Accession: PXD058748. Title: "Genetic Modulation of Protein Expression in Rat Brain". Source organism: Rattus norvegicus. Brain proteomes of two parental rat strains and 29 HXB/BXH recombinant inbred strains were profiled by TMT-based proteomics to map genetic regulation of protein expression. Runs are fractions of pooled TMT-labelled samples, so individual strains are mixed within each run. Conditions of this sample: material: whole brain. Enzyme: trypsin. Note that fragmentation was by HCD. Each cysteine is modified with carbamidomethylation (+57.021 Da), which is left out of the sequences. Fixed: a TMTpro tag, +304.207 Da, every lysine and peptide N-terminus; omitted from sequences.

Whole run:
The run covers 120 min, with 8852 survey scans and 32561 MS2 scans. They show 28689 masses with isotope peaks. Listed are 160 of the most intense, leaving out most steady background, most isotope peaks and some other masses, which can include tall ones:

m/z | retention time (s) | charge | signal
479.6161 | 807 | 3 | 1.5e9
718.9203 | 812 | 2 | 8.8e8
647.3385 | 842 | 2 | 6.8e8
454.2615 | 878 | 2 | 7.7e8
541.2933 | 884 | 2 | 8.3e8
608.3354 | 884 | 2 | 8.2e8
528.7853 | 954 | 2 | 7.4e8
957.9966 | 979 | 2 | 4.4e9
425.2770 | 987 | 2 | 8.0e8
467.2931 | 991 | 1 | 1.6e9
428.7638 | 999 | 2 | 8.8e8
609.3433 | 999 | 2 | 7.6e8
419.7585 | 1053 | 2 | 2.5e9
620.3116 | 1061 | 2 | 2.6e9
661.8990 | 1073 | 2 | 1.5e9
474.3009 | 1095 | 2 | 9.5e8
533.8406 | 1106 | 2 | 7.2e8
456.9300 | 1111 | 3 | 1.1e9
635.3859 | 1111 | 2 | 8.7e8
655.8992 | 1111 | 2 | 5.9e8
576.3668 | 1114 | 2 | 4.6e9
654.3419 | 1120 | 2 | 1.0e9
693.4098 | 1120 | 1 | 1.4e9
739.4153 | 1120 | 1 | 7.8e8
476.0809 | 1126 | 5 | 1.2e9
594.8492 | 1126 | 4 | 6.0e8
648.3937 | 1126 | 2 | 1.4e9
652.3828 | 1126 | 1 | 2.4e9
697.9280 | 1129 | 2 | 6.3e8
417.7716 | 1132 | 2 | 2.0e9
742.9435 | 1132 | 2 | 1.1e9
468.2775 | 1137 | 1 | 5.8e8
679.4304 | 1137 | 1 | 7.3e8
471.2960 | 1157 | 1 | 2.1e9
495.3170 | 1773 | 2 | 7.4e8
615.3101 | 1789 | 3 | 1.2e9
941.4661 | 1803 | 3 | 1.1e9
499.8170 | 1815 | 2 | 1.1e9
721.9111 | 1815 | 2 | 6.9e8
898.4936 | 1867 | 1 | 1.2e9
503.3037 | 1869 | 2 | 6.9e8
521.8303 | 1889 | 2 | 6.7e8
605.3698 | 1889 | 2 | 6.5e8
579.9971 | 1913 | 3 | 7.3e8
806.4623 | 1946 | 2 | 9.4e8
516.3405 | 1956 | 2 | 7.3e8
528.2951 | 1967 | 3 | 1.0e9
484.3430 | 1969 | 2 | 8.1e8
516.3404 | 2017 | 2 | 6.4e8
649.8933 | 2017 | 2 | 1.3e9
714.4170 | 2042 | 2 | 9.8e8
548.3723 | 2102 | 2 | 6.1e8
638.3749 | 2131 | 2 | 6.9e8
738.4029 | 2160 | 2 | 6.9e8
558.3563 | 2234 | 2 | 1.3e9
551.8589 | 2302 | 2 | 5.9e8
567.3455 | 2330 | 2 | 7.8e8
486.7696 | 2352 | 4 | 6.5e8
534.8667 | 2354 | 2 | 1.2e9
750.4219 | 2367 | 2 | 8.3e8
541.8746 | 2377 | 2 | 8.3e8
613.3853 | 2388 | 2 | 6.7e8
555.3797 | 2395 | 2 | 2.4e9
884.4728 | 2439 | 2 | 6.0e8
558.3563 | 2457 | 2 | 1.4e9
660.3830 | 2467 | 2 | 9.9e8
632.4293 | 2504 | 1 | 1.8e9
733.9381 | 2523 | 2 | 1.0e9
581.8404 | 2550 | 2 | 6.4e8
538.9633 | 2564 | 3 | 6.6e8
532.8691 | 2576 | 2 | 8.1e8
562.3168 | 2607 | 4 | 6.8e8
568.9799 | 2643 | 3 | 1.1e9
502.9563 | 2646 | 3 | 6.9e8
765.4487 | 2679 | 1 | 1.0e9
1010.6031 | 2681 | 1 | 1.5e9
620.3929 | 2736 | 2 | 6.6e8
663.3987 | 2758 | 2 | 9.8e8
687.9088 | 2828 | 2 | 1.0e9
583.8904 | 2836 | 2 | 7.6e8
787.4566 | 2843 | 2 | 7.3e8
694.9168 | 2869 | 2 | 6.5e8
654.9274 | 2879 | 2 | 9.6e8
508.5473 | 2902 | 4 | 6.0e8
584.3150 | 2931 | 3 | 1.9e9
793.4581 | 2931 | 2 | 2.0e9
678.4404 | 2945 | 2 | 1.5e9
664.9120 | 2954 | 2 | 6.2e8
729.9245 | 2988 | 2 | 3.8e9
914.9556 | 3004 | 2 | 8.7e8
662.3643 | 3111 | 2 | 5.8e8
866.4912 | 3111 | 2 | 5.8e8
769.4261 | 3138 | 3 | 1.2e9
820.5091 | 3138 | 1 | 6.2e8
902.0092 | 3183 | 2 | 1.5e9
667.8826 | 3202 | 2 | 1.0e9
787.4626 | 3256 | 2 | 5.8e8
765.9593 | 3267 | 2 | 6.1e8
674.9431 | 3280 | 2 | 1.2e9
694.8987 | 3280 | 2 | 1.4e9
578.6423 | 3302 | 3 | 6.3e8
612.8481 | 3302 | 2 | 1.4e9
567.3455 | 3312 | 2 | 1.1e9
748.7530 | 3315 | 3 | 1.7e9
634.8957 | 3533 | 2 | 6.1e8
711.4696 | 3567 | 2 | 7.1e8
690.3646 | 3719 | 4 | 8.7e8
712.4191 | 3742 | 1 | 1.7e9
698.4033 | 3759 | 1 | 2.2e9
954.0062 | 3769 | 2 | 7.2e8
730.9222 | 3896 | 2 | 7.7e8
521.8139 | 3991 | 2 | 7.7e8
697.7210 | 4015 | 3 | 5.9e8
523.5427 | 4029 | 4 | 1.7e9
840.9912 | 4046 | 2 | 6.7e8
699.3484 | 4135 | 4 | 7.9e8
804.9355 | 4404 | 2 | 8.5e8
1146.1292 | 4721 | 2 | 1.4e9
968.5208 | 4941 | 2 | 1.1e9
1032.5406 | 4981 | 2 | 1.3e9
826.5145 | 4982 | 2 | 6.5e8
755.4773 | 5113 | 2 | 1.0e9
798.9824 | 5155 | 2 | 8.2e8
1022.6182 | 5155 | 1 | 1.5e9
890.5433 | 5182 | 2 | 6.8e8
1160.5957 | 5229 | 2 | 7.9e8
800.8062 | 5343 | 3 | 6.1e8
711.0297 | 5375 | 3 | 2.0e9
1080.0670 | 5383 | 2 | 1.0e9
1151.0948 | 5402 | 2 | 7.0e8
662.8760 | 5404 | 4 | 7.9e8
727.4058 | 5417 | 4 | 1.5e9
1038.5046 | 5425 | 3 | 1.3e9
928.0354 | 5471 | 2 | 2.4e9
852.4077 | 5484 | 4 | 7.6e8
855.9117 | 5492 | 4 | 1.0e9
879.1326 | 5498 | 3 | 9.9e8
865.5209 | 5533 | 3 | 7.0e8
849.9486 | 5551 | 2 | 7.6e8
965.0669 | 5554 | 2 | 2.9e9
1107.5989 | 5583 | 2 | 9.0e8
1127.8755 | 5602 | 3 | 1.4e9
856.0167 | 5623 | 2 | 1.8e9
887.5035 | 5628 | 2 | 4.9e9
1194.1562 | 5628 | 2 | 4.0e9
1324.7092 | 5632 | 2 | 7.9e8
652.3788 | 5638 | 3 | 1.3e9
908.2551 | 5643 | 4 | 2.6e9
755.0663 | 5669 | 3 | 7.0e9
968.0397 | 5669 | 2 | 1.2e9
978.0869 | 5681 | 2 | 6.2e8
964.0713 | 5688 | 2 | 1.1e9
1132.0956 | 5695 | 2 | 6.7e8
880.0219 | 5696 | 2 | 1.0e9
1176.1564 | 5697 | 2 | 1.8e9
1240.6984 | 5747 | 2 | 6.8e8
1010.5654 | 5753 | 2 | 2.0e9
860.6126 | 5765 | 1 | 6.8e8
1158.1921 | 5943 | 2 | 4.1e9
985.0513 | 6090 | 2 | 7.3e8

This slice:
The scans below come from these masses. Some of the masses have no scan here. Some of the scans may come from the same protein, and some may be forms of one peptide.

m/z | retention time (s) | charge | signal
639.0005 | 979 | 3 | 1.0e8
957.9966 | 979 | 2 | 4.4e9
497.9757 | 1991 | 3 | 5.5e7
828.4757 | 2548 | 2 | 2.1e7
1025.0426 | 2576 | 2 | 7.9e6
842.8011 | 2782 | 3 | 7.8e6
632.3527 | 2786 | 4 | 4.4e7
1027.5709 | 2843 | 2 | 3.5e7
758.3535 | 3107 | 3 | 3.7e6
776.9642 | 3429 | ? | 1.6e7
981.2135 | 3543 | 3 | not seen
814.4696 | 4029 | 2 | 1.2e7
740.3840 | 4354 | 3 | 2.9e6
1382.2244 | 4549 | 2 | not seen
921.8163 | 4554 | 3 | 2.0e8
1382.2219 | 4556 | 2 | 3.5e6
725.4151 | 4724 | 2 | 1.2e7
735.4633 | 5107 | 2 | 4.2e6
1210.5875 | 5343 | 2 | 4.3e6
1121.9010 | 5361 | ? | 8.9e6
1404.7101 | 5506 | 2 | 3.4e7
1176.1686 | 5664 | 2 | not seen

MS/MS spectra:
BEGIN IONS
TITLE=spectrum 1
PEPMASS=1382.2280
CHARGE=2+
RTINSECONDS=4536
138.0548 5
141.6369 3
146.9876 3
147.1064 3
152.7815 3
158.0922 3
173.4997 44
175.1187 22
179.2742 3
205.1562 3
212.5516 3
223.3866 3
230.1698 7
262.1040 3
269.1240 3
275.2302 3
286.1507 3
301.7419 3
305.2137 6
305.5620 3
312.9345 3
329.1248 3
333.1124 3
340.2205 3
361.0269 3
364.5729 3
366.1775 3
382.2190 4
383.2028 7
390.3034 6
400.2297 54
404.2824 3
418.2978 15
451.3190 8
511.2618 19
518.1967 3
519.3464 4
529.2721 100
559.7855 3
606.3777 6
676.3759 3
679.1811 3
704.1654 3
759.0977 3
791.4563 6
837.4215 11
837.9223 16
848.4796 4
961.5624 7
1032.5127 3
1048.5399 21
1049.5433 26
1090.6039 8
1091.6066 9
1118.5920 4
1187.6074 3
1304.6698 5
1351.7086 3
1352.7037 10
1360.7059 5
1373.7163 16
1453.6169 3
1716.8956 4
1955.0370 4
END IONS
Matches: {"LTSGQGLEGPWERPPPLDEPQR": "secure"}
Ion assignments: y1-NH3 (158.09); y1 (175.12); y2-NH3 (286.15); cleaved tag (305.21); y3-H2O (382.22); y3-NH3 (383.20); a1 (390.30); y3 (400.23); b1 (418.30); y4-H2O (511.26); b2 (519.35); y4 (529.27); b3 (606.38); b5 (791.46); y14++ (837.42); y14++ M+1 (837.92); b6 (848.48); b7 (961.56); y9 (1048.54); y9 M+1 (1049.54); b8 (1090.60); b8 M+1 (1091.61); y10-NH3 (1187.61); p-NH3++ (1373.72)

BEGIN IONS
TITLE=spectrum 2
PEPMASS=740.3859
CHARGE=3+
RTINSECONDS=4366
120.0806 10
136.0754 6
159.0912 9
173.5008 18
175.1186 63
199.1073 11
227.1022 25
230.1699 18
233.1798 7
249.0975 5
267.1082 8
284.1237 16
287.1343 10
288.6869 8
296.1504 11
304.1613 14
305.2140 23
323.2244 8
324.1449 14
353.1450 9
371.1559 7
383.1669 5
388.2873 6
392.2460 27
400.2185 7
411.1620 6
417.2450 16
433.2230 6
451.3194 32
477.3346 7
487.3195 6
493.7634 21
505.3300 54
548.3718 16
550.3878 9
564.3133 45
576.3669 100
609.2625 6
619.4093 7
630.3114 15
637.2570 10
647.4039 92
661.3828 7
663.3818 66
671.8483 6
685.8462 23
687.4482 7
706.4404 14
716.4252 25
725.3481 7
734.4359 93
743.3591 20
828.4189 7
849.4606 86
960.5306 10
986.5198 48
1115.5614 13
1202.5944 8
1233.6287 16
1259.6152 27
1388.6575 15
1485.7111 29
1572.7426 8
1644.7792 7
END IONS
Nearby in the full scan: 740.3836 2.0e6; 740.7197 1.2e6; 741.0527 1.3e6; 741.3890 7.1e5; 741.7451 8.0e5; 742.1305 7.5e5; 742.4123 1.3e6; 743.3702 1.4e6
Matches: {"SLAASPEGSEHWVFIER": "secure"}
Ion assignments: F immonium (120.08); W immonium (159.09); y1 (175.12); internal PE-CO (199.11); internal PE (227.10); internal EH-H2O (249.10); internal EH (267.11); internal PEG (284.12); y2-NH3 (287.13); internal HW-CO (296.15); y2 (304.16); cleaved tag (305.21); internal HW (324.14); internal SPEG (371.16); b1 (392.25); y3-NH3 (400.22); internal GSEH (411.16); y3 (417.25); internal WVF (433.22); a2 (477.33); b2-H2O (487.32); y7++ (493.76); b2 (505.33); a3 (548.37); y4 (564.31); b3 (576.37); a4 (619.41); y10++ (630.31); internal PEGSEH (637.26); b4 (647.40); y5 (663.38); b11++ (685.85); a5 (706.44); b5-H2O (716.43); b5 (734.44); y12++ (743.36); b13++ (828.42); y6 (849.46); b7 (960.53); y7 (986.52); y8 (1115.56); y9 (1202.59); b10 (1233.63); y10 (1259.62); y11 (1388.66); y12 (1485.71); y13 (1572.74)

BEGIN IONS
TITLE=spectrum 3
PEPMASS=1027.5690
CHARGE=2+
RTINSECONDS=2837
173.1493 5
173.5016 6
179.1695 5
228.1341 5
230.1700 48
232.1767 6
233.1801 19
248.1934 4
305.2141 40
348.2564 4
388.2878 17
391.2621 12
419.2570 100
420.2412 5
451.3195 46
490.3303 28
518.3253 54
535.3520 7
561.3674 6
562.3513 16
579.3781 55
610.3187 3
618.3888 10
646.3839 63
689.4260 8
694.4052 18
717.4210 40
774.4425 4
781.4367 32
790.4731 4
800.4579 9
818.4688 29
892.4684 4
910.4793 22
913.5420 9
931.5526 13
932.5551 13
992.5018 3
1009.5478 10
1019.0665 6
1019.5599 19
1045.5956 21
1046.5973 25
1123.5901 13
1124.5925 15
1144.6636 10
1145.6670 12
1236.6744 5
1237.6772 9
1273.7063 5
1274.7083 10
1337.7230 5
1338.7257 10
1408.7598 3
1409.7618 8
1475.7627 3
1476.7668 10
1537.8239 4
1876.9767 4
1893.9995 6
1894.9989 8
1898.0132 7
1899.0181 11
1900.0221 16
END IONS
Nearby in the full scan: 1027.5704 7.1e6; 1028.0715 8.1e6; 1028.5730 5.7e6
Matches: {"NVQATLNVESDQK": "secure"}
Ion assignments: internal VQ (228.13); cleaved tag (305.21); a1 (391.26); b1 (419.26); y1 (451.32); a2 (490.33); b2 (518.33); y2-H2O (561.37); y2-NH3 (562.35); y2 (579.38); a3 (618.39); b3 (646.38); a4 (689.43); y3 (694.41); b4 (717.42); y4 (781.44); a5 (790.47); b5-H2O (800.46); b5 (818.47); y5-H2O (892.47); y5 (910.48); b6-H2O (913.54); b6 (931.55); b6 M+1 (932.56); y6 (1009.55); p-NH3++ (1019.07); b7 (1045.60); b7 M+1 (1046.60); y7 (1123.59); y7 M+1 (1124.59); b8 (1144.66); b8 M+1 (1145.67); y8 (1236.67); b9 (1273.71); y9 (1337.72); y10 (1408.76); b11 (1475.76)

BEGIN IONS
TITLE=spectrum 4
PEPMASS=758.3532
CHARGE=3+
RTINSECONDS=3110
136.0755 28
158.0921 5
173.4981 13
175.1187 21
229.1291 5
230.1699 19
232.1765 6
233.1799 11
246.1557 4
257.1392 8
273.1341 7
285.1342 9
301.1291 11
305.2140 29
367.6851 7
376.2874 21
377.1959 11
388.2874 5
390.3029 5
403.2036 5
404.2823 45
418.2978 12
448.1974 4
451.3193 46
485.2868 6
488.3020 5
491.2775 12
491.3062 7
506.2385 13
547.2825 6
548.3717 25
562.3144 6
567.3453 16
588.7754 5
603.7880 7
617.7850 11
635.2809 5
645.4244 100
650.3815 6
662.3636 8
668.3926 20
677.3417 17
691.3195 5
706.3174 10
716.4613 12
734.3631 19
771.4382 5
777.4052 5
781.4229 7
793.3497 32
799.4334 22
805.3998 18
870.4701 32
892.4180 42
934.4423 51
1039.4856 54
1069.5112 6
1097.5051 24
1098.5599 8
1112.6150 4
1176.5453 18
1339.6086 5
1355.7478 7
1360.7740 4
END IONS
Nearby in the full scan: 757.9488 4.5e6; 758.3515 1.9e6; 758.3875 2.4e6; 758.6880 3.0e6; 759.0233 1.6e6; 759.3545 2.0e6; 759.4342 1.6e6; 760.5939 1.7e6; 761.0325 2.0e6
Matches: {"GEADGAEYHFVSAEEMAR": "secure"}
Ion assignments: Y immonium (136.08); y1-NH3 (158.09); y1 (175.12); y2-NH3 (229.13); y2 (246.16); internal HF-CO (257.14); internal YH-CO (273.13); internal HF (285.13); internal YH (301.13); cleaved tag (305.21); y3 (377.20); internal YHF (448.20); b2 (491.28); y4 (506.24); b3 (562.31); y10++ (588.78); b9++ (617.79); y5 (635.28); b4 (677.34); b10++ (691.32); y6 (706.32); b5 (734.36); a6 (777.41); y7 (793.35); b6 (805.40); y8 (892.42); b7 (934.44); y9 (1039.49); a8 (1069.51); b8 (1097.51); y10 (1176.55); y11 (1339.61)

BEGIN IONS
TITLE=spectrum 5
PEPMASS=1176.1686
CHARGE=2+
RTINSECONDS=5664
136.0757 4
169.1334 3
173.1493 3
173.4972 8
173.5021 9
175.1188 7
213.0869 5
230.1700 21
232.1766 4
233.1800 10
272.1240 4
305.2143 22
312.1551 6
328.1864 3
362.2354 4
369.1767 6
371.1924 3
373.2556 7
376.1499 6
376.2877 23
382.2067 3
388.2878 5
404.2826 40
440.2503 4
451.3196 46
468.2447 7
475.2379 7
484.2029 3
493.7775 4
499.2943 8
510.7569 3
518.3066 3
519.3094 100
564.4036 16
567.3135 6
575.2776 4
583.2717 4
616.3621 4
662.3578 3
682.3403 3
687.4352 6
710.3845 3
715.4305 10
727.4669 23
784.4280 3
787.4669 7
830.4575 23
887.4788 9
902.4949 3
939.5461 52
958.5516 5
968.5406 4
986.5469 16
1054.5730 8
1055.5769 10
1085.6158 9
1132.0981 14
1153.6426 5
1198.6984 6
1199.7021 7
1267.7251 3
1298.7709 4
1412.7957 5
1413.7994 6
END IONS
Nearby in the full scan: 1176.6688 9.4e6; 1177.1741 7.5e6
Matches: {"VDPVDGVVLVDPDYLK": "secure"}
Ion assignments: Y immonium (136.08); internal DP (213.09); internal VDG (272.12); cleaved tag (305.21); internal DPV (312.16); internal LVD (328.19); internal PVDG (369.18); internal VDGV (371.19); internal PDY (376.15); a1 (376.29); b1 (404.28); y1 (451.32); internal PVDGV (468.24); b2 (519.31); y2 (564.40); internal PVDGVV (567.31); b3 (616.36); a4 (687.44); b4 (715.43); y3 (727.47); b5 (830.46); b6 (887.48); y5 (939.55); a7 (958.55); b7-H2O (968.54); b7 (986.55); y6 (1054.57); y6 M+1 (1055.58); b8 (1085.62); y7 (1153.64); b9 (1198.70); b9 M+1 (1199.70); b11 (1412.80); b11 M+1 (1413.80)

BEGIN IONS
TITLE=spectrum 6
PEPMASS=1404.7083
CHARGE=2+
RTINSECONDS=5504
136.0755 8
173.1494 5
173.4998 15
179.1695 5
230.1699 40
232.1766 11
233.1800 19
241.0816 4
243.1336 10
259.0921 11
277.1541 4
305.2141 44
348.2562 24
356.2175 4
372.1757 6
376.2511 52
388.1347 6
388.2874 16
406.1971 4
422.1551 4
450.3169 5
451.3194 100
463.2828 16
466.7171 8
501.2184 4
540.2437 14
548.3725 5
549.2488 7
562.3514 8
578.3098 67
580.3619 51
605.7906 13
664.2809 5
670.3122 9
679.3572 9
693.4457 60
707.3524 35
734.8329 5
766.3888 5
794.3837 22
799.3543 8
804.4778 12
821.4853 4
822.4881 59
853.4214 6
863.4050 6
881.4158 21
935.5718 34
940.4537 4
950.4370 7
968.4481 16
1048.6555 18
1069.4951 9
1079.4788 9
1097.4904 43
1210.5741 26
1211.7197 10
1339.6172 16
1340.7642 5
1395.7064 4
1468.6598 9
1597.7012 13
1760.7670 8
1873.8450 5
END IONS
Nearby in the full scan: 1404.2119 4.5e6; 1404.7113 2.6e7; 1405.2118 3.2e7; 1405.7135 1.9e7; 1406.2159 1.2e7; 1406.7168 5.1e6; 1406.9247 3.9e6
Matches: {"ASDESSSELEEEYLIELEK": "secure"}
Ion assignments: Y immonium (136.08); internal EE-H2O (241.08); internal EL (243.13); internal EE (259.09); internal YL (277.15); cleaved tag (305.21); a1 (348.26); internal LIE (356.22); internal ELE (372.18); b1 (376.25); internal EEE (388.13); internal EYL (406.20); internal EEY (422.16); y1 (451.32); b2 (463.28); internal ELEE (501.22); y2-H2O (562.35); b3 (578.31); y2 (580.36); a4 (679.36); y3 (693.45); b4 (707.35); a5 (766.39); b5 (794.38); y4-H2O (804.48); y4 (822.49); a6 (853.42); b6-H2O (863.41); b6 (881.42); y5 (935.57); a7 (940.45); b7-H2O (950.44); b7 (968.45); y6 (1048.66); a8 (1069.50); b8-H2O (1079.48); b8 (1097.49); b9 (1210.57); y7 (1211.72); b10 (1339.62); y8 (1340.76); p-H2O++ (1395.71); b11 (1468.66); b12 (1597.70); b13 (1760.77); b14 (1873.85)

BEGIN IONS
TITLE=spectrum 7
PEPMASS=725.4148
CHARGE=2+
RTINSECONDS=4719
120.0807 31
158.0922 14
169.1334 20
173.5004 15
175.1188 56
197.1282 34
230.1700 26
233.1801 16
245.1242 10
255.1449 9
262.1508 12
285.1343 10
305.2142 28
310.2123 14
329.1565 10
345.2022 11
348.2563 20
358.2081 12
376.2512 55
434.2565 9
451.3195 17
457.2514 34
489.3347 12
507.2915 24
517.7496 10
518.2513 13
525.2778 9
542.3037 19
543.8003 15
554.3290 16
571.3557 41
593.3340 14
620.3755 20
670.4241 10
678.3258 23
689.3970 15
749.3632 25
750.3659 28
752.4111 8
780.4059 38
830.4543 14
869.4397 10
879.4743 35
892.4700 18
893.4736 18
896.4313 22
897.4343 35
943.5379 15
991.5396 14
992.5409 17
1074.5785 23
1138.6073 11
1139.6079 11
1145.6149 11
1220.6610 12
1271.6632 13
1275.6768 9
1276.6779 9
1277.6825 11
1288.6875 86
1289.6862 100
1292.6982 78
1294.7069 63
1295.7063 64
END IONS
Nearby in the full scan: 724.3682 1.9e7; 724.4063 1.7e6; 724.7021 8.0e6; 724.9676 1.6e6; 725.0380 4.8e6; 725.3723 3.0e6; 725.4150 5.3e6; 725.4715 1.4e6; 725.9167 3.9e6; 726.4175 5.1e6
Matches: {"AMLCVPVISR": "secure"}
Ion assignments: y1-NH3 (158.09); y1 (175.12); y2-NH3 (245.12); y2 (262.15); cleaved tag (305.21); internal PVI (310.21); a1 (348.26); y3-NH3 (358.21); b1 (376.25); b2 (507.29); y5-NH3 (554.33); y5 (571.36); b3 (620.38); y6 (670.42); a4 (752.41); b4 (780.41); y7 (830.45); b5 (879.47); y8 (943.54); y9 (1074.58)
Another precursor seems to contribute: EEDAFHFVSYVPVNGR, charge 3, m/z 724.03; its peaks: y5 (542.30); b3 (678.33); b4 (749.36); b5 (896.43)

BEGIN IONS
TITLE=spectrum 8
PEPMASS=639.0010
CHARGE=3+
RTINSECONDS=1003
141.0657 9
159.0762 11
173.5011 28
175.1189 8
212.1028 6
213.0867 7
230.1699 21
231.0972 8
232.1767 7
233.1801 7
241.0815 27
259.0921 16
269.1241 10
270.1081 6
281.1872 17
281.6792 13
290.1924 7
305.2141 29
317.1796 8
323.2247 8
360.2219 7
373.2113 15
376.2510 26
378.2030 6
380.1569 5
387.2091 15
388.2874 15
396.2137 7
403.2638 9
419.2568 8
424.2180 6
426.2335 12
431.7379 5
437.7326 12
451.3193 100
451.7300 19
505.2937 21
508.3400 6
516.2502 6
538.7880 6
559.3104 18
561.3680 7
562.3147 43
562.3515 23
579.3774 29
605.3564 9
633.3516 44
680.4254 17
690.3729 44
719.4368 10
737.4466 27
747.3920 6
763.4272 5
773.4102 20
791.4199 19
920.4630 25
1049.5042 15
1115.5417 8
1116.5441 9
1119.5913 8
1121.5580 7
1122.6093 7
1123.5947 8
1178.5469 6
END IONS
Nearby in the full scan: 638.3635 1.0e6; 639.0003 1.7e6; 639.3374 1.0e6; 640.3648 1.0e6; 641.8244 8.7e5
Matches: {"AEGAGTEEEGTQK": "secure"}
Ion assignments: internal GT-H2O (141.07); internal GT (159.08); internal TE-H2O (213.09); internal TE (231.10); internal EE-H2O (241.08); internal EE (259.09); y2-NH3++ (281.68); y2++ (290.19); cleaved tag (305.21); y4-H2O++ (360.22); b1 (376.25); y1 (451.32); b2 (505.29); y2-H2O (561.37); b3 (562.31); y2-NH3 (562.35); y2 (579.38); a4 (605.36); b4 (633.35); y3 (680.43); b5 (690.37); y4-H2O (719.44); y4 (737.45); a6 (763.43); b6-H2O (773.41); b6 (791.42); b7 (920.46); b8 (1049.50); b9 (1178.55)

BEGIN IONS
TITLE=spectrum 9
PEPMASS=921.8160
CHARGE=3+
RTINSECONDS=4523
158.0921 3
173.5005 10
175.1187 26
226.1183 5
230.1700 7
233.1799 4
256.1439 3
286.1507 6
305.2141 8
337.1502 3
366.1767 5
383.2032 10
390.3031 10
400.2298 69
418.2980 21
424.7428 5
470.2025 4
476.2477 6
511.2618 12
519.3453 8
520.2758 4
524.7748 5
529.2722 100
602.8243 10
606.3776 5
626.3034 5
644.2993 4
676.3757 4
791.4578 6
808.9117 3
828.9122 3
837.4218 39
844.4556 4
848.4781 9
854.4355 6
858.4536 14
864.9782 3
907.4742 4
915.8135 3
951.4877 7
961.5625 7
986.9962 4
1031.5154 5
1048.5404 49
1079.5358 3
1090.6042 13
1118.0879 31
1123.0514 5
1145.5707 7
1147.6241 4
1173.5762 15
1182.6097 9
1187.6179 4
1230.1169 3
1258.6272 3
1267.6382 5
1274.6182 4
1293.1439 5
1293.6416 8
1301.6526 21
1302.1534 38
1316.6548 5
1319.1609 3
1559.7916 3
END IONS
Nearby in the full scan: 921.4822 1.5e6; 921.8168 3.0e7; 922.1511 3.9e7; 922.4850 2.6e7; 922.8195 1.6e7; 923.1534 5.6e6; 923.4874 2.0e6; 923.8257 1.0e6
The same neutral mass as scan 1, at another charge and at about the same time. Shared peaks include scan 1's b6, b7, b8, y1, y3, y4, y9 and y14++.
Matches: {"LTSGQGLEGPWERPPPLDEPQR": "secure"}
Ion assignments: y1-NH3 (158.09); y1 (175.12); internal PQ (226.12); y2-NH3 (286.15); cleaved tag (305.21); y3-NH3 (383.20); a1 (390.30); y3 (400.23); b1 (418.30); internal EGPW (470.20); y8++ (476.25); y4-H2O (511.26); b2 (519.35); internal PPPLD (520.28); y9++ (524.77); y4 (529.27); y10++ (602.82); b3 (606.38); y5 (644.30); b5 (791.46); y13++ (808.91); y14-NH3++ (828.91); y14++ (837.42); b6 (848.48); y7 (854.44); b13++ (858.45); p-H2O+++ (915.81); y8 (951.49); b7 (961.56); y17++ (987.00); y9-NH3 (1031.52); y9 (1048.54); y19++ (1079.54); b8 (1090.60); b18++ (1118.09); y20++ (1123.05); b9 (1147.62); y21++ (1173.58); b19++ (1182.61); y10-NH3 (1187.62); y11-NH3 (1316.65); b12 (1559.79)

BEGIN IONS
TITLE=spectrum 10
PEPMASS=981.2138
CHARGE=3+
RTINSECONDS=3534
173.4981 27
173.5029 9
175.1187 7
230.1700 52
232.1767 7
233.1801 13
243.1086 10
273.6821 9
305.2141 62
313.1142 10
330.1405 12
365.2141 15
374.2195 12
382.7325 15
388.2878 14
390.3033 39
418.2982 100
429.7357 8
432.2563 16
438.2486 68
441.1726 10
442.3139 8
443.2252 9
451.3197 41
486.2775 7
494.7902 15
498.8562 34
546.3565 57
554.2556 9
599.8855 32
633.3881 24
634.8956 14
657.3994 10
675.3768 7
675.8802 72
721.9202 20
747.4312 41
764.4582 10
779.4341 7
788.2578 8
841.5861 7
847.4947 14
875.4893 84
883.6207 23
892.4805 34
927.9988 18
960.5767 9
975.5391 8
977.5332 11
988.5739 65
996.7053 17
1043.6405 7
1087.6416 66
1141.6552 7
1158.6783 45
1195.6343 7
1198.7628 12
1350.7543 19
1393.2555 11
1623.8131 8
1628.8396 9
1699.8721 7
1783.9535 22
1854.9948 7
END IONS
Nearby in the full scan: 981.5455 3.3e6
Matches: {"IQSNQLVAPEDEDSDIKK": "secure"}
Ion assignments: internal NQ (243.11); cleaved tag (305.21); internal QSN (330.14); a1 (390.30); b1 (418.30); y2++ (442.31); internal SNQL (443.23); y1 (451.32); y3++ (498.86); b2 (546.36); y5++ (599.89); b3 (633.39); y6++ (657.40); y7++ (721.92); b4 (747.43); y8++ (779.43); a5 (847.49); b5 (875.49); y2 (883.62); y10++ (892.48); y11++ (928.00); a6 (960.58); p-NH3+++ (975.54); y12++ (977.53); b6 (988.57); y3 (996.71); b7 (1087.64); b8-NH3 (1141.66); b8 (1158.68); y5 (1198.76); b12 (1628.84); y10 (1783.95); y11 (1854.99)

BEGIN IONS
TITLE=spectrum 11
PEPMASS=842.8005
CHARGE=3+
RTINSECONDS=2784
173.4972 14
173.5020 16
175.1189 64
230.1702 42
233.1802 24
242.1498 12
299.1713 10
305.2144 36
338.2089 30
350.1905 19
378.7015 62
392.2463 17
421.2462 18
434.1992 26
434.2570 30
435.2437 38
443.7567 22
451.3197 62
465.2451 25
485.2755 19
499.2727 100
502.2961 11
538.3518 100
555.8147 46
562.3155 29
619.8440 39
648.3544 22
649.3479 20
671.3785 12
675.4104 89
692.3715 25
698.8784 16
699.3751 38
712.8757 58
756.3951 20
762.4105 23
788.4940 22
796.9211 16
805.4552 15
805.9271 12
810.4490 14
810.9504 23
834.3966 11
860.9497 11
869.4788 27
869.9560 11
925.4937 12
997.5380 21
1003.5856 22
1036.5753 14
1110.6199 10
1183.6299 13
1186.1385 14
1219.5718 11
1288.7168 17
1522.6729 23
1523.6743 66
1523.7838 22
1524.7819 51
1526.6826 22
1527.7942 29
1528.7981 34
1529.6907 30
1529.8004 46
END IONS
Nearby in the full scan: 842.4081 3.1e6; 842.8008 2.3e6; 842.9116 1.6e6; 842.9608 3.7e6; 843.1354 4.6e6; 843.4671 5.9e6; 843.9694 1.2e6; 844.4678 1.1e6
Matches: {"EQHGLQLQGEVSQLHSK": "secure"}
Ion assignments: internal LQ (242.15); internal GLQ (299.17); cleaved tag (305.21); y3++ (338.21); b3++ (350.19); b4++ (378.70); b1 (434.26); b5++ (435.24); y1 (451.32); b6++ (499.27); y6++ (502.30); y2 (538.35); b7++ (555.81); b2 (562.32); b8++ (619.84); b9++ (648.35); a3 (671.38); y3 (675.41); b3 (699.38); b10++ (712.88); b4 (756.40); b11++ (762.41); y4 (788.49); b12-H2O++ (796.92); b12++ (805.93); b13-H2O++ (860.95); b5 (869.48); b13++ (869.96); b6 (997.54); y6 (1003.59); b7 (1110.62); y9 (1288.72)

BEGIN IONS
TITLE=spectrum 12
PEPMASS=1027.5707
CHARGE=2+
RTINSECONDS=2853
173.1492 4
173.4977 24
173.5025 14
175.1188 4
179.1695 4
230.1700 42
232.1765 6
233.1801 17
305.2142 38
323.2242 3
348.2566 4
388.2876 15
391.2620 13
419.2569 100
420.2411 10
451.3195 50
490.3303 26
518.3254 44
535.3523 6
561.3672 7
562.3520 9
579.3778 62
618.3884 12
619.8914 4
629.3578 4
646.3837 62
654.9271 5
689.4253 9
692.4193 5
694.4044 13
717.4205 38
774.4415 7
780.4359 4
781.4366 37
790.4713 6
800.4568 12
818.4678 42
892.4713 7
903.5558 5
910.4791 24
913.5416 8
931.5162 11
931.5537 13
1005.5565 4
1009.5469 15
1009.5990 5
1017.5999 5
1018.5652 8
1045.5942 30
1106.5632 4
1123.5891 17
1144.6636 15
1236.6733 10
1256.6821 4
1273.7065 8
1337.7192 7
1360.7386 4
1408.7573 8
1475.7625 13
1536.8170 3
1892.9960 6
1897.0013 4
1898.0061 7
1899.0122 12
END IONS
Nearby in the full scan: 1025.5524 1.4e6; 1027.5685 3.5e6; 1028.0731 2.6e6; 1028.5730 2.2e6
The same precursor as scan 3 and at about the same time. Recurring here: scan 3's y3, y4, y5, y6, y7, y8, y9 and y10.
Matches: {"NVQATLNVESDQK": "secure"}
Ion assignments: cleaved tag (305.21); a1 (391.26); b1 (419.26); y1 (451.32); a2 (490.33); b2 (518.33); y2-H2O (561.37); y2-NH3 (562.35); y2 (579.38); a3 (618.39); b3-NH3 (629.36); b3 (646.38); a4 (689.43); y3 (694.40); b4 (717.42); y4 (781.44); a5 (790.47); b5-H2O (800.46); b5 (818.47); y5-H2O (892.47); a6 (903.56); y5 (910.48); b6-H2O (913.54); b6 (931.55); y6 (1009.55); a7 (1017.60); p-H2O++ (1018.57); b7 (1045.59); y7-NH3 (1106.56); y7 (1123.59); b8 (1144.66); y8 (1236.67); b9-NH3 (1256.68); b9 (1273.71); y9 (1337.72); b10 (1360.74); y10 (1408.76); b11 (1475.76); y11 (1536.82)

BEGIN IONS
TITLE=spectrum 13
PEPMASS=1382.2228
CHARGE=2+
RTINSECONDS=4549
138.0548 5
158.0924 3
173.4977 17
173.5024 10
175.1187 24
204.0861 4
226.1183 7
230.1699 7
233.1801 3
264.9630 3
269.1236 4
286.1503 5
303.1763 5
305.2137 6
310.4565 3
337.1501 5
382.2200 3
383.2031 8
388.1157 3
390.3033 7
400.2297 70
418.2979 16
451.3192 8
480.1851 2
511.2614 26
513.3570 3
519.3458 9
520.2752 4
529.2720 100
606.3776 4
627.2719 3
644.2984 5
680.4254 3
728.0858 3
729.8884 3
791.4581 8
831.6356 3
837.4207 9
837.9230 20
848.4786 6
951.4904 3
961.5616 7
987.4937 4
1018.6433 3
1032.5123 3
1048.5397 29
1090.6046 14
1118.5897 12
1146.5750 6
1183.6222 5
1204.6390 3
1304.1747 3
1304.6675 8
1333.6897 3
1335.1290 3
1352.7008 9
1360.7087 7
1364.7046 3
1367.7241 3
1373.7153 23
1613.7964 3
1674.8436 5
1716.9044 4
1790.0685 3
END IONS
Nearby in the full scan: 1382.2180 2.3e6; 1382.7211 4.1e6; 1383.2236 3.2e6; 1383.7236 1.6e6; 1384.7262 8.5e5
The same neutral mass as scan 9, in a different charge state and at about the same time. Recurring here: that scan's b8, y1, y3, y4, y5, y8, y9 and y14++.
Matches: {"LTSGQGLEGPWERPPPLDEPQR": "secure"}
Ion assignments: y1-NH3 (158.09); y1 (175.12); internal PQ (226.12); y2-NH3 (286.15); y2 (303.18); cleaved tag (305.21); y3-H2O (382.22); y3-NH3 (383.20); a1 (390.30); y3 (400.23); b1 (418.30); y4-H2O (511.26); b2 (519.35); internal PPPLD (520.28); y4 (529.27); b3 (606.38); y5-NH3 (627.27); y5 (644.30); b5 (791.46); y14++ (837.42); b6 (848.48); y8 (951.49); b7 (961.56); y9 (1048.54); b8 (1090.60); y10 (1204.64); y11 (1333.69); p-NH3++ (1373.72)

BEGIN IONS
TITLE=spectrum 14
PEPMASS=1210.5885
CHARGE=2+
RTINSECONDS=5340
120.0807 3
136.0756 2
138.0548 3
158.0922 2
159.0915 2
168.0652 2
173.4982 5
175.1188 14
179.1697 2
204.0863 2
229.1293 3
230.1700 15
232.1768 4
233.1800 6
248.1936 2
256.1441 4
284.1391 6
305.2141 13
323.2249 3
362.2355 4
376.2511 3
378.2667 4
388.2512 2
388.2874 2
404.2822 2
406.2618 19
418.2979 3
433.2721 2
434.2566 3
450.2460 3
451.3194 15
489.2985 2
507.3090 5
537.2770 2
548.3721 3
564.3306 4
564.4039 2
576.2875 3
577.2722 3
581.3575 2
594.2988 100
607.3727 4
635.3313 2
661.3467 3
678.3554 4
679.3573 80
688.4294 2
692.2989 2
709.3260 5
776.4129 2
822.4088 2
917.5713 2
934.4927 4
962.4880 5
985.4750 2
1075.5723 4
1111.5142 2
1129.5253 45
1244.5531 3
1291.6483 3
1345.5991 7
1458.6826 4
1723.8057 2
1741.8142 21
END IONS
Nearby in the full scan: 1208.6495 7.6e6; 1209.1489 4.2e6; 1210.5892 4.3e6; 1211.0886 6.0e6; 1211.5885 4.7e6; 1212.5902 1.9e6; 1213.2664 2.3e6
Matches: {"TTGDPWLTDGSYLDGSGFAR": "secure"}
Ion assignments: F immonium (120.08); Y immonium (136.08); y1-NH3 (158.09); W immonium (159.09); y1 (175.12); y2-NH3 (229.13); internal PW-CO (256.14); internal PW (284.14); cleaved tag (305.21); a1 (378.27); b1 (406.26); y4 (450.25); b2-H2O (489.30); b2 (507.31); y5 (537.28); b3 (564.33); y6-H2O (576.29); y6-NH3 (577.27); y6 (594.30); b4-H2O (661.35); b4 (679.36); y7-NH3 (692.30); y7 (709.33); b5 (776.41); y8 (822.41); a6 (934.49); b6 (962.49); y9 (985.48); b7 (1075.57); y11-H2O (1111.51); y11 (1129.53); y12 (1244.55); b9 (1291.65); y13 (1345.60); y14 (1458.68); y16-H2O (1723.81); y16 (1741.81)

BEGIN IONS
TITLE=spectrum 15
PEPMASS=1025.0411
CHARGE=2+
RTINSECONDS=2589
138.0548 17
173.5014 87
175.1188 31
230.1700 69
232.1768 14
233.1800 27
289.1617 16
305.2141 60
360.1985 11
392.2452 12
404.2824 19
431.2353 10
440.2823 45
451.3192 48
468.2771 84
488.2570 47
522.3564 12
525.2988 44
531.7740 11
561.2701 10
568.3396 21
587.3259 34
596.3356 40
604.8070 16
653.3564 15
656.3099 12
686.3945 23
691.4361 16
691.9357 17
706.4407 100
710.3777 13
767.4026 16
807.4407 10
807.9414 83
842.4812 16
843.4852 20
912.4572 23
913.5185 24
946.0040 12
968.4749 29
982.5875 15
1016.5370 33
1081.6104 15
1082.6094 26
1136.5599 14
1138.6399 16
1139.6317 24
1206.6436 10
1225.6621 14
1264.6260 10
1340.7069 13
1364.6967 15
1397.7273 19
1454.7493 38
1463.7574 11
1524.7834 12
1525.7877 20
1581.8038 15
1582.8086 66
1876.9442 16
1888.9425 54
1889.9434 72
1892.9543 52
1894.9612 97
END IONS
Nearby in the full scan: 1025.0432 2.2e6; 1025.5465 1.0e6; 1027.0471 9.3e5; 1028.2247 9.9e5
Matches: {"YGAGGGGSGPAAGVVVGAAGGR": "secure"}
Ion assignments: y1 (175.12); y3 (289.16); cleaved tag (305.21); y4 (360.20); y5 (431.24); a1 (440.28); b1 (468.28); y6 (488.26); b2 (525.30); a3 (568.34); y7 (587.33); b3 (596.34); b4 (653.36); y8 (686.39); b5 (710.38); b6 (767.40); y10 (842.48); y11 (913.52); b9 (968.47); p-NH3++ (1016.54); y13 (1081.61); b11 (1136.56); y14 (1138.64); y15 (1225.66); b13 (1264.63); y20 (1524.78); y20 M+1 (1525.79); y21 (1581.80)

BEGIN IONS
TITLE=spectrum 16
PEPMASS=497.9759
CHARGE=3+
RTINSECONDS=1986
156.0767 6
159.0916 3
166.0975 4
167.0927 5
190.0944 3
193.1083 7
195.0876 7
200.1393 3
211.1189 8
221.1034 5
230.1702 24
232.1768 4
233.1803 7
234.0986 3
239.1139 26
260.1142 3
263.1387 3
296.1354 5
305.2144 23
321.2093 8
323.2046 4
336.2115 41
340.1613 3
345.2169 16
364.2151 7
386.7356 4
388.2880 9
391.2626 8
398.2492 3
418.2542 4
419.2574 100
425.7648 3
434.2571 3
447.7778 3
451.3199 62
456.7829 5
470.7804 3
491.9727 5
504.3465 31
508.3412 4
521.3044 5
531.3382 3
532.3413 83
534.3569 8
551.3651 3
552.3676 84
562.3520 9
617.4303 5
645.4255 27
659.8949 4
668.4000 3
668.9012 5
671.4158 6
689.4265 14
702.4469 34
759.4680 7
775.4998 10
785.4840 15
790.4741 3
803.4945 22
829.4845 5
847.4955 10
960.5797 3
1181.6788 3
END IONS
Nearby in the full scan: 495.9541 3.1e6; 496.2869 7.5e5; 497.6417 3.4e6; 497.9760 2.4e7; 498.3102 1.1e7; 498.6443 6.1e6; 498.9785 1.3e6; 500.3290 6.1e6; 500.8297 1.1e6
Matches: {"NILGAPGNK": "probable"}
Ion assignments: cleaved tag (305.21); internal APGN (340.16); a1 (391.26); b1 (419.26); y1 (451.32); p-H2O+++ (491.97); a2 (504.35); b2 (532.34); a3 (617.43); b3 (645.43); b4 (702.45); y5 (790.47); y6 (847.50); y7 (960.58)

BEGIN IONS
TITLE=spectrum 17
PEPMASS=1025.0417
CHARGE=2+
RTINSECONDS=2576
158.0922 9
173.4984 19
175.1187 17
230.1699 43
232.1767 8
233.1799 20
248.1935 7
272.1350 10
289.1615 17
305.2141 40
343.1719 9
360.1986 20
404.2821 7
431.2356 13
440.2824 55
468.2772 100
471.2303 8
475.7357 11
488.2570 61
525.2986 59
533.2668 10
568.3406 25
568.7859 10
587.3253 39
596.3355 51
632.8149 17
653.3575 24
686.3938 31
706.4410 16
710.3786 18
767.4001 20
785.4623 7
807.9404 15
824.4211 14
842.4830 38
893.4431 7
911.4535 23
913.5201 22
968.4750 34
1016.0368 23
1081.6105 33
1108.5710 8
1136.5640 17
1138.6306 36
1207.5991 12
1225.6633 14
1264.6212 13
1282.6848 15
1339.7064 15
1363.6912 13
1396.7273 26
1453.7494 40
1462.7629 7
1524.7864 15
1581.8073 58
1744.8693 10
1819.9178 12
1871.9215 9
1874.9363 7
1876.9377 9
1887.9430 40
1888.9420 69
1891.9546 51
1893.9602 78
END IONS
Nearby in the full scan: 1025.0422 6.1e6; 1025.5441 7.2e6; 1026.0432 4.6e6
Same precursor as scan 15 and at about the same time. Shared peaks include that scan's y8, y10, y11, y13, y14, y15, y20 and y21.
Matches: {"YGAGGGGSGPAAGVVVGAAGGR": "secure"}
Ion assignments: y1-NH3 (158.09); y1 (175.12); y3-NH3 (272.14); y3 (289.16); cleaved tag (305.21); y4-NH3 (343.17); y4 (360.20); y5 (431.24); a1 (440.28); b1 (468.28); y6-NH3 (471.23); y6 (488.26); b2 (525.30); a3 (568.34); y7 (587.33); b3 (596.34); b4 (653.36); y8 (686.39); b5 (710.38); b6 (767.40); y9 (785.46); b7 (824.42); y10 (842.48); b8-H2O (893.44); b8 (911.45); y11 (913.52); b9 (968.48); p-H2O++ (1016.04); y13 (1081.61); a11 (1108.57); b11 (1136.56); y14 (1138.63); b12 (1207.60); y15 (1225.66); b13 (1264.62); y16 (1282.68); y17 (1339.71); b14 (1363.69); y18 (1396.73); y19 (1453.75); b15 (1462.76); y20 (1524.79); y21 (1581.81)

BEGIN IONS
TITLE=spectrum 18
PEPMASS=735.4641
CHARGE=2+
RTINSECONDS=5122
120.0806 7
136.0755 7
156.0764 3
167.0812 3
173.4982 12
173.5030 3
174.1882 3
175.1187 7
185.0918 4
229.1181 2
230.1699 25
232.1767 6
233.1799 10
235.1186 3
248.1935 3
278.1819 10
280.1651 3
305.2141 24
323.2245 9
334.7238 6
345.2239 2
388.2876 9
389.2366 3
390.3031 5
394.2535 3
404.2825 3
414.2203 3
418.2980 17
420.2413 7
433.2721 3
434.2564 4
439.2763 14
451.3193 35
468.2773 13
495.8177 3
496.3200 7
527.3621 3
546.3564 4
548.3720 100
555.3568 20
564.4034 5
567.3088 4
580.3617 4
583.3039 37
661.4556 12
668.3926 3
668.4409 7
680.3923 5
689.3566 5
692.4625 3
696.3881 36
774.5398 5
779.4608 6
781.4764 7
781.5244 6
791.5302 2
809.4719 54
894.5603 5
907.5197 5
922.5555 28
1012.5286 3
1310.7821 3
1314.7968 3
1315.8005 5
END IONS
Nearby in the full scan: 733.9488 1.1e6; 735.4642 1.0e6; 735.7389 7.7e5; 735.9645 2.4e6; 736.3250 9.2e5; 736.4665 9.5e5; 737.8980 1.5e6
Matches: {"YDLLIPK": "probable"}
Ion assignments: Y immonium (136.08); internal DL (229.12); cleaved tag (305.21); y1 (451.32); b1 (468.28); y2 (548.37); b2 (583.30); y3 (661.46); a3 (668.39); b3 (696.39); y4 (774.54); a4 (781.48); b4 (809.47); a5 (894.56); b5 (922.56)

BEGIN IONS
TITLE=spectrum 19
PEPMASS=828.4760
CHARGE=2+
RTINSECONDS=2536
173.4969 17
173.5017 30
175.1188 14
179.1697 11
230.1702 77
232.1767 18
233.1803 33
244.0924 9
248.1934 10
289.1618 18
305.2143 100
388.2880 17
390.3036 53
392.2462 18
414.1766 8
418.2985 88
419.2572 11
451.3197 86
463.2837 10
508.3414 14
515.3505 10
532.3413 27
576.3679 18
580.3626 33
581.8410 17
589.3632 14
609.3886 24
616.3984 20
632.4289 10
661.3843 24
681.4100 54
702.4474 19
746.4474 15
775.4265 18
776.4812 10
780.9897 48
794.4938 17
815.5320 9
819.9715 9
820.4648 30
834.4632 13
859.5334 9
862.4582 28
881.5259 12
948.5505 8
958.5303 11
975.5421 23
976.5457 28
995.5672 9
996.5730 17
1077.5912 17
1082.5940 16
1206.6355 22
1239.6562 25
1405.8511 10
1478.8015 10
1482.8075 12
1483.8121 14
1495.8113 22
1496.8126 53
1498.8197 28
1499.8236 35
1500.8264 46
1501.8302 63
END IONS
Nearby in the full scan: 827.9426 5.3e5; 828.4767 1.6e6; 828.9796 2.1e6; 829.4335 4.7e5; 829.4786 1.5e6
Matches: {"INENSITEK": "secure"}
Ion assignments: cleaved tag (305.21); a1 (390.30); b1 (418.30); y1 (451.32); b2 (532.34); y2 (580.36); b3 (661.38); y3 (681.41); b4 (775.43); y4-H2O (776.48); y4 (794.49); a5 (834.46); b5 (862.46); y5 (881.53); b6 (975.54); b6 M+1 (976.55); y6 (995.57)

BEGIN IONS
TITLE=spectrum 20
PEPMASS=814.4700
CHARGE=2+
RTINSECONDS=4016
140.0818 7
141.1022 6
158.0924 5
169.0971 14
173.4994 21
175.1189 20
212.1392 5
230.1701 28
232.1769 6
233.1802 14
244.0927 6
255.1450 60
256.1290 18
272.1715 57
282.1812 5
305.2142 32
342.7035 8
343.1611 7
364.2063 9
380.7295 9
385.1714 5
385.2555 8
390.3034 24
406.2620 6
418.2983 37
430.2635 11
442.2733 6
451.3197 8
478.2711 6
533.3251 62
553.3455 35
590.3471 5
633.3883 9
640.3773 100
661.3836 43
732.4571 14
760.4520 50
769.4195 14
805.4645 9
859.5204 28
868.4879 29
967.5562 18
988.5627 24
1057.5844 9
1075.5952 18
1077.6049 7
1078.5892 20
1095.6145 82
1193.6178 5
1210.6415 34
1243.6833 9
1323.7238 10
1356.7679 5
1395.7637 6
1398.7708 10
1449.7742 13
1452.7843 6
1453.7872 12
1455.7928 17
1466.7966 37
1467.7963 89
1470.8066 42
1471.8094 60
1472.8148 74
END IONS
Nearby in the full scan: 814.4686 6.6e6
Matches: {"LDQVVESPAIPR": "secure"}
Ion assignments: internal PA-CO (141.10); y1-NH3 (158.09); internal PA (169.10); y1 (175.12); internal DQ (244.09); y2-NH3 (255.15); internal SPA (256.13); y2 (272.17); internal PAI (282.18); cleaved tag (305.21); internal DQV (343.16); internal ESPA (385.17); y3 (385.26); a1 (390.30); b1 (418.30); b2 (533.33); y5 (553.35); a3 (633.39); y6 (640.38); b3 (661.38); a4 (732.46); b4 (760.45); y7 (769.42); p-H2O++ (805.46); b5 (859.52); y8 (868.49); y9 (967.56); b6 (988.56); b7-H2O (1057.58); b7 (1075.60); y10-H2O (1077.60); y10-NH3 (1078.59); y10 (1095.61); y11-NH3 (1193.62); y11 (1210.64); b9 (1243.68); b10 (1356.77)

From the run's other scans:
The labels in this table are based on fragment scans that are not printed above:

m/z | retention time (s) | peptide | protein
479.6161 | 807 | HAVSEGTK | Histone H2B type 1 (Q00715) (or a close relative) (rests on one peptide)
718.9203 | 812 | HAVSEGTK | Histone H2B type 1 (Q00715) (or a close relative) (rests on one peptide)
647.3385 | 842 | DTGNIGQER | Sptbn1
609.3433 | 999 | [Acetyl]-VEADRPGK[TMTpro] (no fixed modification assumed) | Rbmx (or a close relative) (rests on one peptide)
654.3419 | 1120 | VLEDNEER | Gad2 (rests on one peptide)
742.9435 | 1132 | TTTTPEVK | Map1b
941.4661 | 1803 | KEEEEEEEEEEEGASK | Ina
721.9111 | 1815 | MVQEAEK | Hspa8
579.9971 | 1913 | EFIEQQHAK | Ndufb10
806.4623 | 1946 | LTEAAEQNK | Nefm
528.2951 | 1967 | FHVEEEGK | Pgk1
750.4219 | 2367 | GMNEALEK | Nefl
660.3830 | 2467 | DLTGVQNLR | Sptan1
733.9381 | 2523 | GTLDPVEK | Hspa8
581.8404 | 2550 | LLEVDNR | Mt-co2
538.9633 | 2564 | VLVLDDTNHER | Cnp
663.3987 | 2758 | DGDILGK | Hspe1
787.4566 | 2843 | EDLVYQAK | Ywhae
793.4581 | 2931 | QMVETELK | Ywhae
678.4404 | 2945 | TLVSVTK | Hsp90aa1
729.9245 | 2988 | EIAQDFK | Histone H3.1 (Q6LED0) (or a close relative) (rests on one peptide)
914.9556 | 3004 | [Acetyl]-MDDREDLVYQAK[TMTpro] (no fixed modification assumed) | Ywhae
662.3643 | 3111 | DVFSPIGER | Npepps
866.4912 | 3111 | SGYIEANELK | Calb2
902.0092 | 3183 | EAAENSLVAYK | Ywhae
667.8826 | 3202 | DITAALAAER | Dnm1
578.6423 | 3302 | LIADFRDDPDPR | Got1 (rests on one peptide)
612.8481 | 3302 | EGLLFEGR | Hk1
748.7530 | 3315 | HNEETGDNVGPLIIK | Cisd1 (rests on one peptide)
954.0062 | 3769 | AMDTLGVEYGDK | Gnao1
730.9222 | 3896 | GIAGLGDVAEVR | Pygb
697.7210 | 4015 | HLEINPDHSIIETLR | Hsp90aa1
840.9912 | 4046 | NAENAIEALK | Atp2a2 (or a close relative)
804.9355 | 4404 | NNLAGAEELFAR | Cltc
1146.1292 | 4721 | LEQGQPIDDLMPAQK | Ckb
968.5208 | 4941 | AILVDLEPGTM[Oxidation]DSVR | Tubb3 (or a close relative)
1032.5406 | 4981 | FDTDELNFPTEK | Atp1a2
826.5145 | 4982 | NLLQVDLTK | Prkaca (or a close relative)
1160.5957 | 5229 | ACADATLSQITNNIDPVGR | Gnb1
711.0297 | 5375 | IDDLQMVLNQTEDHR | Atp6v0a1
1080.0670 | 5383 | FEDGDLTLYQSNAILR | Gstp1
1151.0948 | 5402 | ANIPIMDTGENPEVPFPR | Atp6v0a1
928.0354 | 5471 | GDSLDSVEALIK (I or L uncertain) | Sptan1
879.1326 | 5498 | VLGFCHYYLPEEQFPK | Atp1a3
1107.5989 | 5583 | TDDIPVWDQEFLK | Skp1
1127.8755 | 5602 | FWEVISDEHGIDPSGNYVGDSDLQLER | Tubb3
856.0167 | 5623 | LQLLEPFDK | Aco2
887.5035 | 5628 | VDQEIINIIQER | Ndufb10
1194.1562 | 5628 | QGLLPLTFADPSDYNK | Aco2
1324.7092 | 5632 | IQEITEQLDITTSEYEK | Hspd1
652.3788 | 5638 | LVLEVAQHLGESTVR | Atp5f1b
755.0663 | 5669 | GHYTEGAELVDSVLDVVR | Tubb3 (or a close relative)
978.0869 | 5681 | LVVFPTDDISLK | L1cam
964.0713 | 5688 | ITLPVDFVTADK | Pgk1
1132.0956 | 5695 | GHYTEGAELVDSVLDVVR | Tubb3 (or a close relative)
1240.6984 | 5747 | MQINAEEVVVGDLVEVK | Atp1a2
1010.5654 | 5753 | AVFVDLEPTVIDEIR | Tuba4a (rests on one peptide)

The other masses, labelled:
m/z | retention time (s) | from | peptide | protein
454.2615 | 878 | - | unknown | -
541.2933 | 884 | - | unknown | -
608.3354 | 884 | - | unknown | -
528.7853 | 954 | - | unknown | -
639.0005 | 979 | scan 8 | AEGAGTEEEGTQK | Basp1
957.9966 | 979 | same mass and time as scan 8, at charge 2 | AEGAGTEEEGTQK | Basp1
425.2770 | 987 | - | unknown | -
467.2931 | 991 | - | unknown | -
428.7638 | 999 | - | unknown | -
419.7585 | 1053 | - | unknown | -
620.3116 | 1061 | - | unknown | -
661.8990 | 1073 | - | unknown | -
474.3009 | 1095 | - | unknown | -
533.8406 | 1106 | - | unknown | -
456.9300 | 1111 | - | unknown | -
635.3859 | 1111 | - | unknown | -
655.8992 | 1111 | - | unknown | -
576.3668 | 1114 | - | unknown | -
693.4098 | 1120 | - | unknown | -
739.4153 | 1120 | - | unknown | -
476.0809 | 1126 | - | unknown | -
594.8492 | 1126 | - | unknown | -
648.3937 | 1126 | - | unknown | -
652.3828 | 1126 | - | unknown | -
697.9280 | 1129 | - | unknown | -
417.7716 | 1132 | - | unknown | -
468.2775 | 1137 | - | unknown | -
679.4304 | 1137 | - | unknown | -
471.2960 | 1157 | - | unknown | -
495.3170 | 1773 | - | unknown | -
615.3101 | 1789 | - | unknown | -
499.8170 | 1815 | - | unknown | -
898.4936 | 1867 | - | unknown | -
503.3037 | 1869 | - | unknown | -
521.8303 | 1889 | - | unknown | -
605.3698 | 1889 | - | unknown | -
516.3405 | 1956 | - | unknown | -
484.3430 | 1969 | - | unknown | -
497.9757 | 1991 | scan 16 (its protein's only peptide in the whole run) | NILGAPGNK | Dnah6 (rests on one peptide)
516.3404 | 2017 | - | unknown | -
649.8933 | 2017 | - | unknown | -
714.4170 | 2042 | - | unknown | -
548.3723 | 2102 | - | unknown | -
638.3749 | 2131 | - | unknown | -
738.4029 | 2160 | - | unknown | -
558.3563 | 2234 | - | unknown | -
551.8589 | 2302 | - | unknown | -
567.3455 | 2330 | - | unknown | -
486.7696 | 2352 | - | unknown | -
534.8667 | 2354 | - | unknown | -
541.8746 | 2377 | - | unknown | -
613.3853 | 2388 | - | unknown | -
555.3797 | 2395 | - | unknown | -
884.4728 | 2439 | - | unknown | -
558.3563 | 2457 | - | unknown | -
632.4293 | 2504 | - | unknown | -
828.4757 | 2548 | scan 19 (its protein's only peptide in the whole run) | INENSITEK | Scn1a (rests on one peptide)
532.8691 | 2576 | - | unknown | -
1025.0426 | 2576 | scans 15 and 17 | YGAGGGGSGPAAGVVVGAAGGR | Cacna1a
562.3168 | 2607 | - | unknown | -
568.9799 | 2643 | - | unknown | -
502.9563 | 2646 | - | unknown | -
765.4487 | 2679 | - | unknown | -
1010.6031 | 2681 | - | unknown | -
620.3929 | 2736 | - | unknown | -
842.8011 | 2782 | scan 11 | EQHGLQLQGEVSQLHSK | Eea1
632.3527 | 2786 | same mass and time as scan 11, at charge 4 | EQHGLQLQGEVSQLHSK | Eea1
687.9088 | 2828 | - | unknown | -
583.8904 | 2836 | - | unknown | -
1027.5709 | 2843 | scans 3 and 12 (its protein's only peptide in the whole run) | NVQATLNVESDQK | Ppp1r17 (rests on one peptide)
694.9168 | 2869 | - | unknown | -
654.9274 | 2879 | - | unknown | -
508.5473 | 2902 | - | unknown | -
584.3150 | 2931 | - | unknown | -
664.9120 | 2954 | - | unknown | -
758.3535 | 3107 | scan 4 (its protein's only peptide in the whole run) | GEADGAEYHFVSAEEMAR | Mpp1 (rests on one peptide)
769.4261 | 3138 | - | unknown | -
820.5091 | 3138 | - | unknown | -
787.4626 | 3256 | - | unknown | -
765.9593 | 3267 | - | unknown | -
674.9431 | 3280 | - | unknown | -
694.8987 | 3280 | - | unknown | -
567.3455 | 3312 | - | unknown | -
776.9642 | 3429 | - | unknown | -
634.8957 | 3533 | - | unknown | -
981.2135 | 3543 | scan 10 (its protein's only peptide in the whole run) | IQSNQLVAPEDEDSDIKK | Rasgrf1 (rests on one peptide)
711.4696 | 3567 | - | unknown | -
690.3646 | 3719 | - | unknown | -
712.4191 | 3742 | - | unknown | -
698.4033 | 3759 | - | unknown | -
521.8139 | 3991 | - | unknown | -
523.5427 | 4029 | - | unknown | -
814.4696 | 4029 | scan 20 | LDQVVESPAIPR | Ank1
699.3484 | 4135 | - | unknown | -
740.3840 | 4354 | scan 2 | SLAASPEGSEHWVFIER | Epb41l1 (or a close relative)
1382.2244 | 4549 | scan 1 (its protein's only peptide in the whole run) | LTSGQGLEGPWERPPPLDEPQR | Ppp1r1b (rests on one peptide)
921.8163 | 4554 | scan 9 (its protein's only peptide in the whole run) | LTSGQGLEGPWERPPPLDEPQR | Ppp1r1b (rests on one peptide)
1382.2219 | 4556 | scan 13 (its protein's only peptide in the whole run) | LTSGQGLEGPWERPPPLDEPQR | Ppp1r1b (rests on one peptide)
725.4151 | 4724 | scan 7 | AMLCVPVISR | Pde2a
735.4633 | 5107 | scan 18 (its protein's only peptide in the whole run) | YDLLIPK | Eif2ak4 (rests on one peptide)
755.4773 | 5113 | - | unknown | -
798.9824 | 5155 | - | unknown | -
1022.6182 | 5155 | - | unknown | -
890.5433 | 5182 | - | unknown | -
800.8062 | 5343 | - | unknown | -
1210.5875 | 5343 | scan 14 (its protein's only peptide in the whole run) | TTGDPWLTDGSYLDGSGFAR | Lama5 (rests on one peptide)
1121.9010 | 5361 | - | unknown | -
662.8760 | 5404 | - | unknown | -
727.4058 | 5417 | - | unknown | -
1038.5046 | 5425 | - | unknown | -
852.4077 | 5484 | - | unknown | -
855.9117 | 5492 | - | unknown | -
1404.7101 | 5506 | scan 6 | ASDESSSELEEEYLIELEK | Ttc1
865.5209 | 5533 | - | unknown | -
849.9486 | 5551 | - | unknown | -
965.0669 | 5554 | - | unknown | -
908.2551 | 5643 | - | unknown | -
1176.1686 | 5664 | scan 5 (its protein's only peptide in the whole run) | VDPVDGVVLVDPDYLK | Arrb2 (rests on one peptide)
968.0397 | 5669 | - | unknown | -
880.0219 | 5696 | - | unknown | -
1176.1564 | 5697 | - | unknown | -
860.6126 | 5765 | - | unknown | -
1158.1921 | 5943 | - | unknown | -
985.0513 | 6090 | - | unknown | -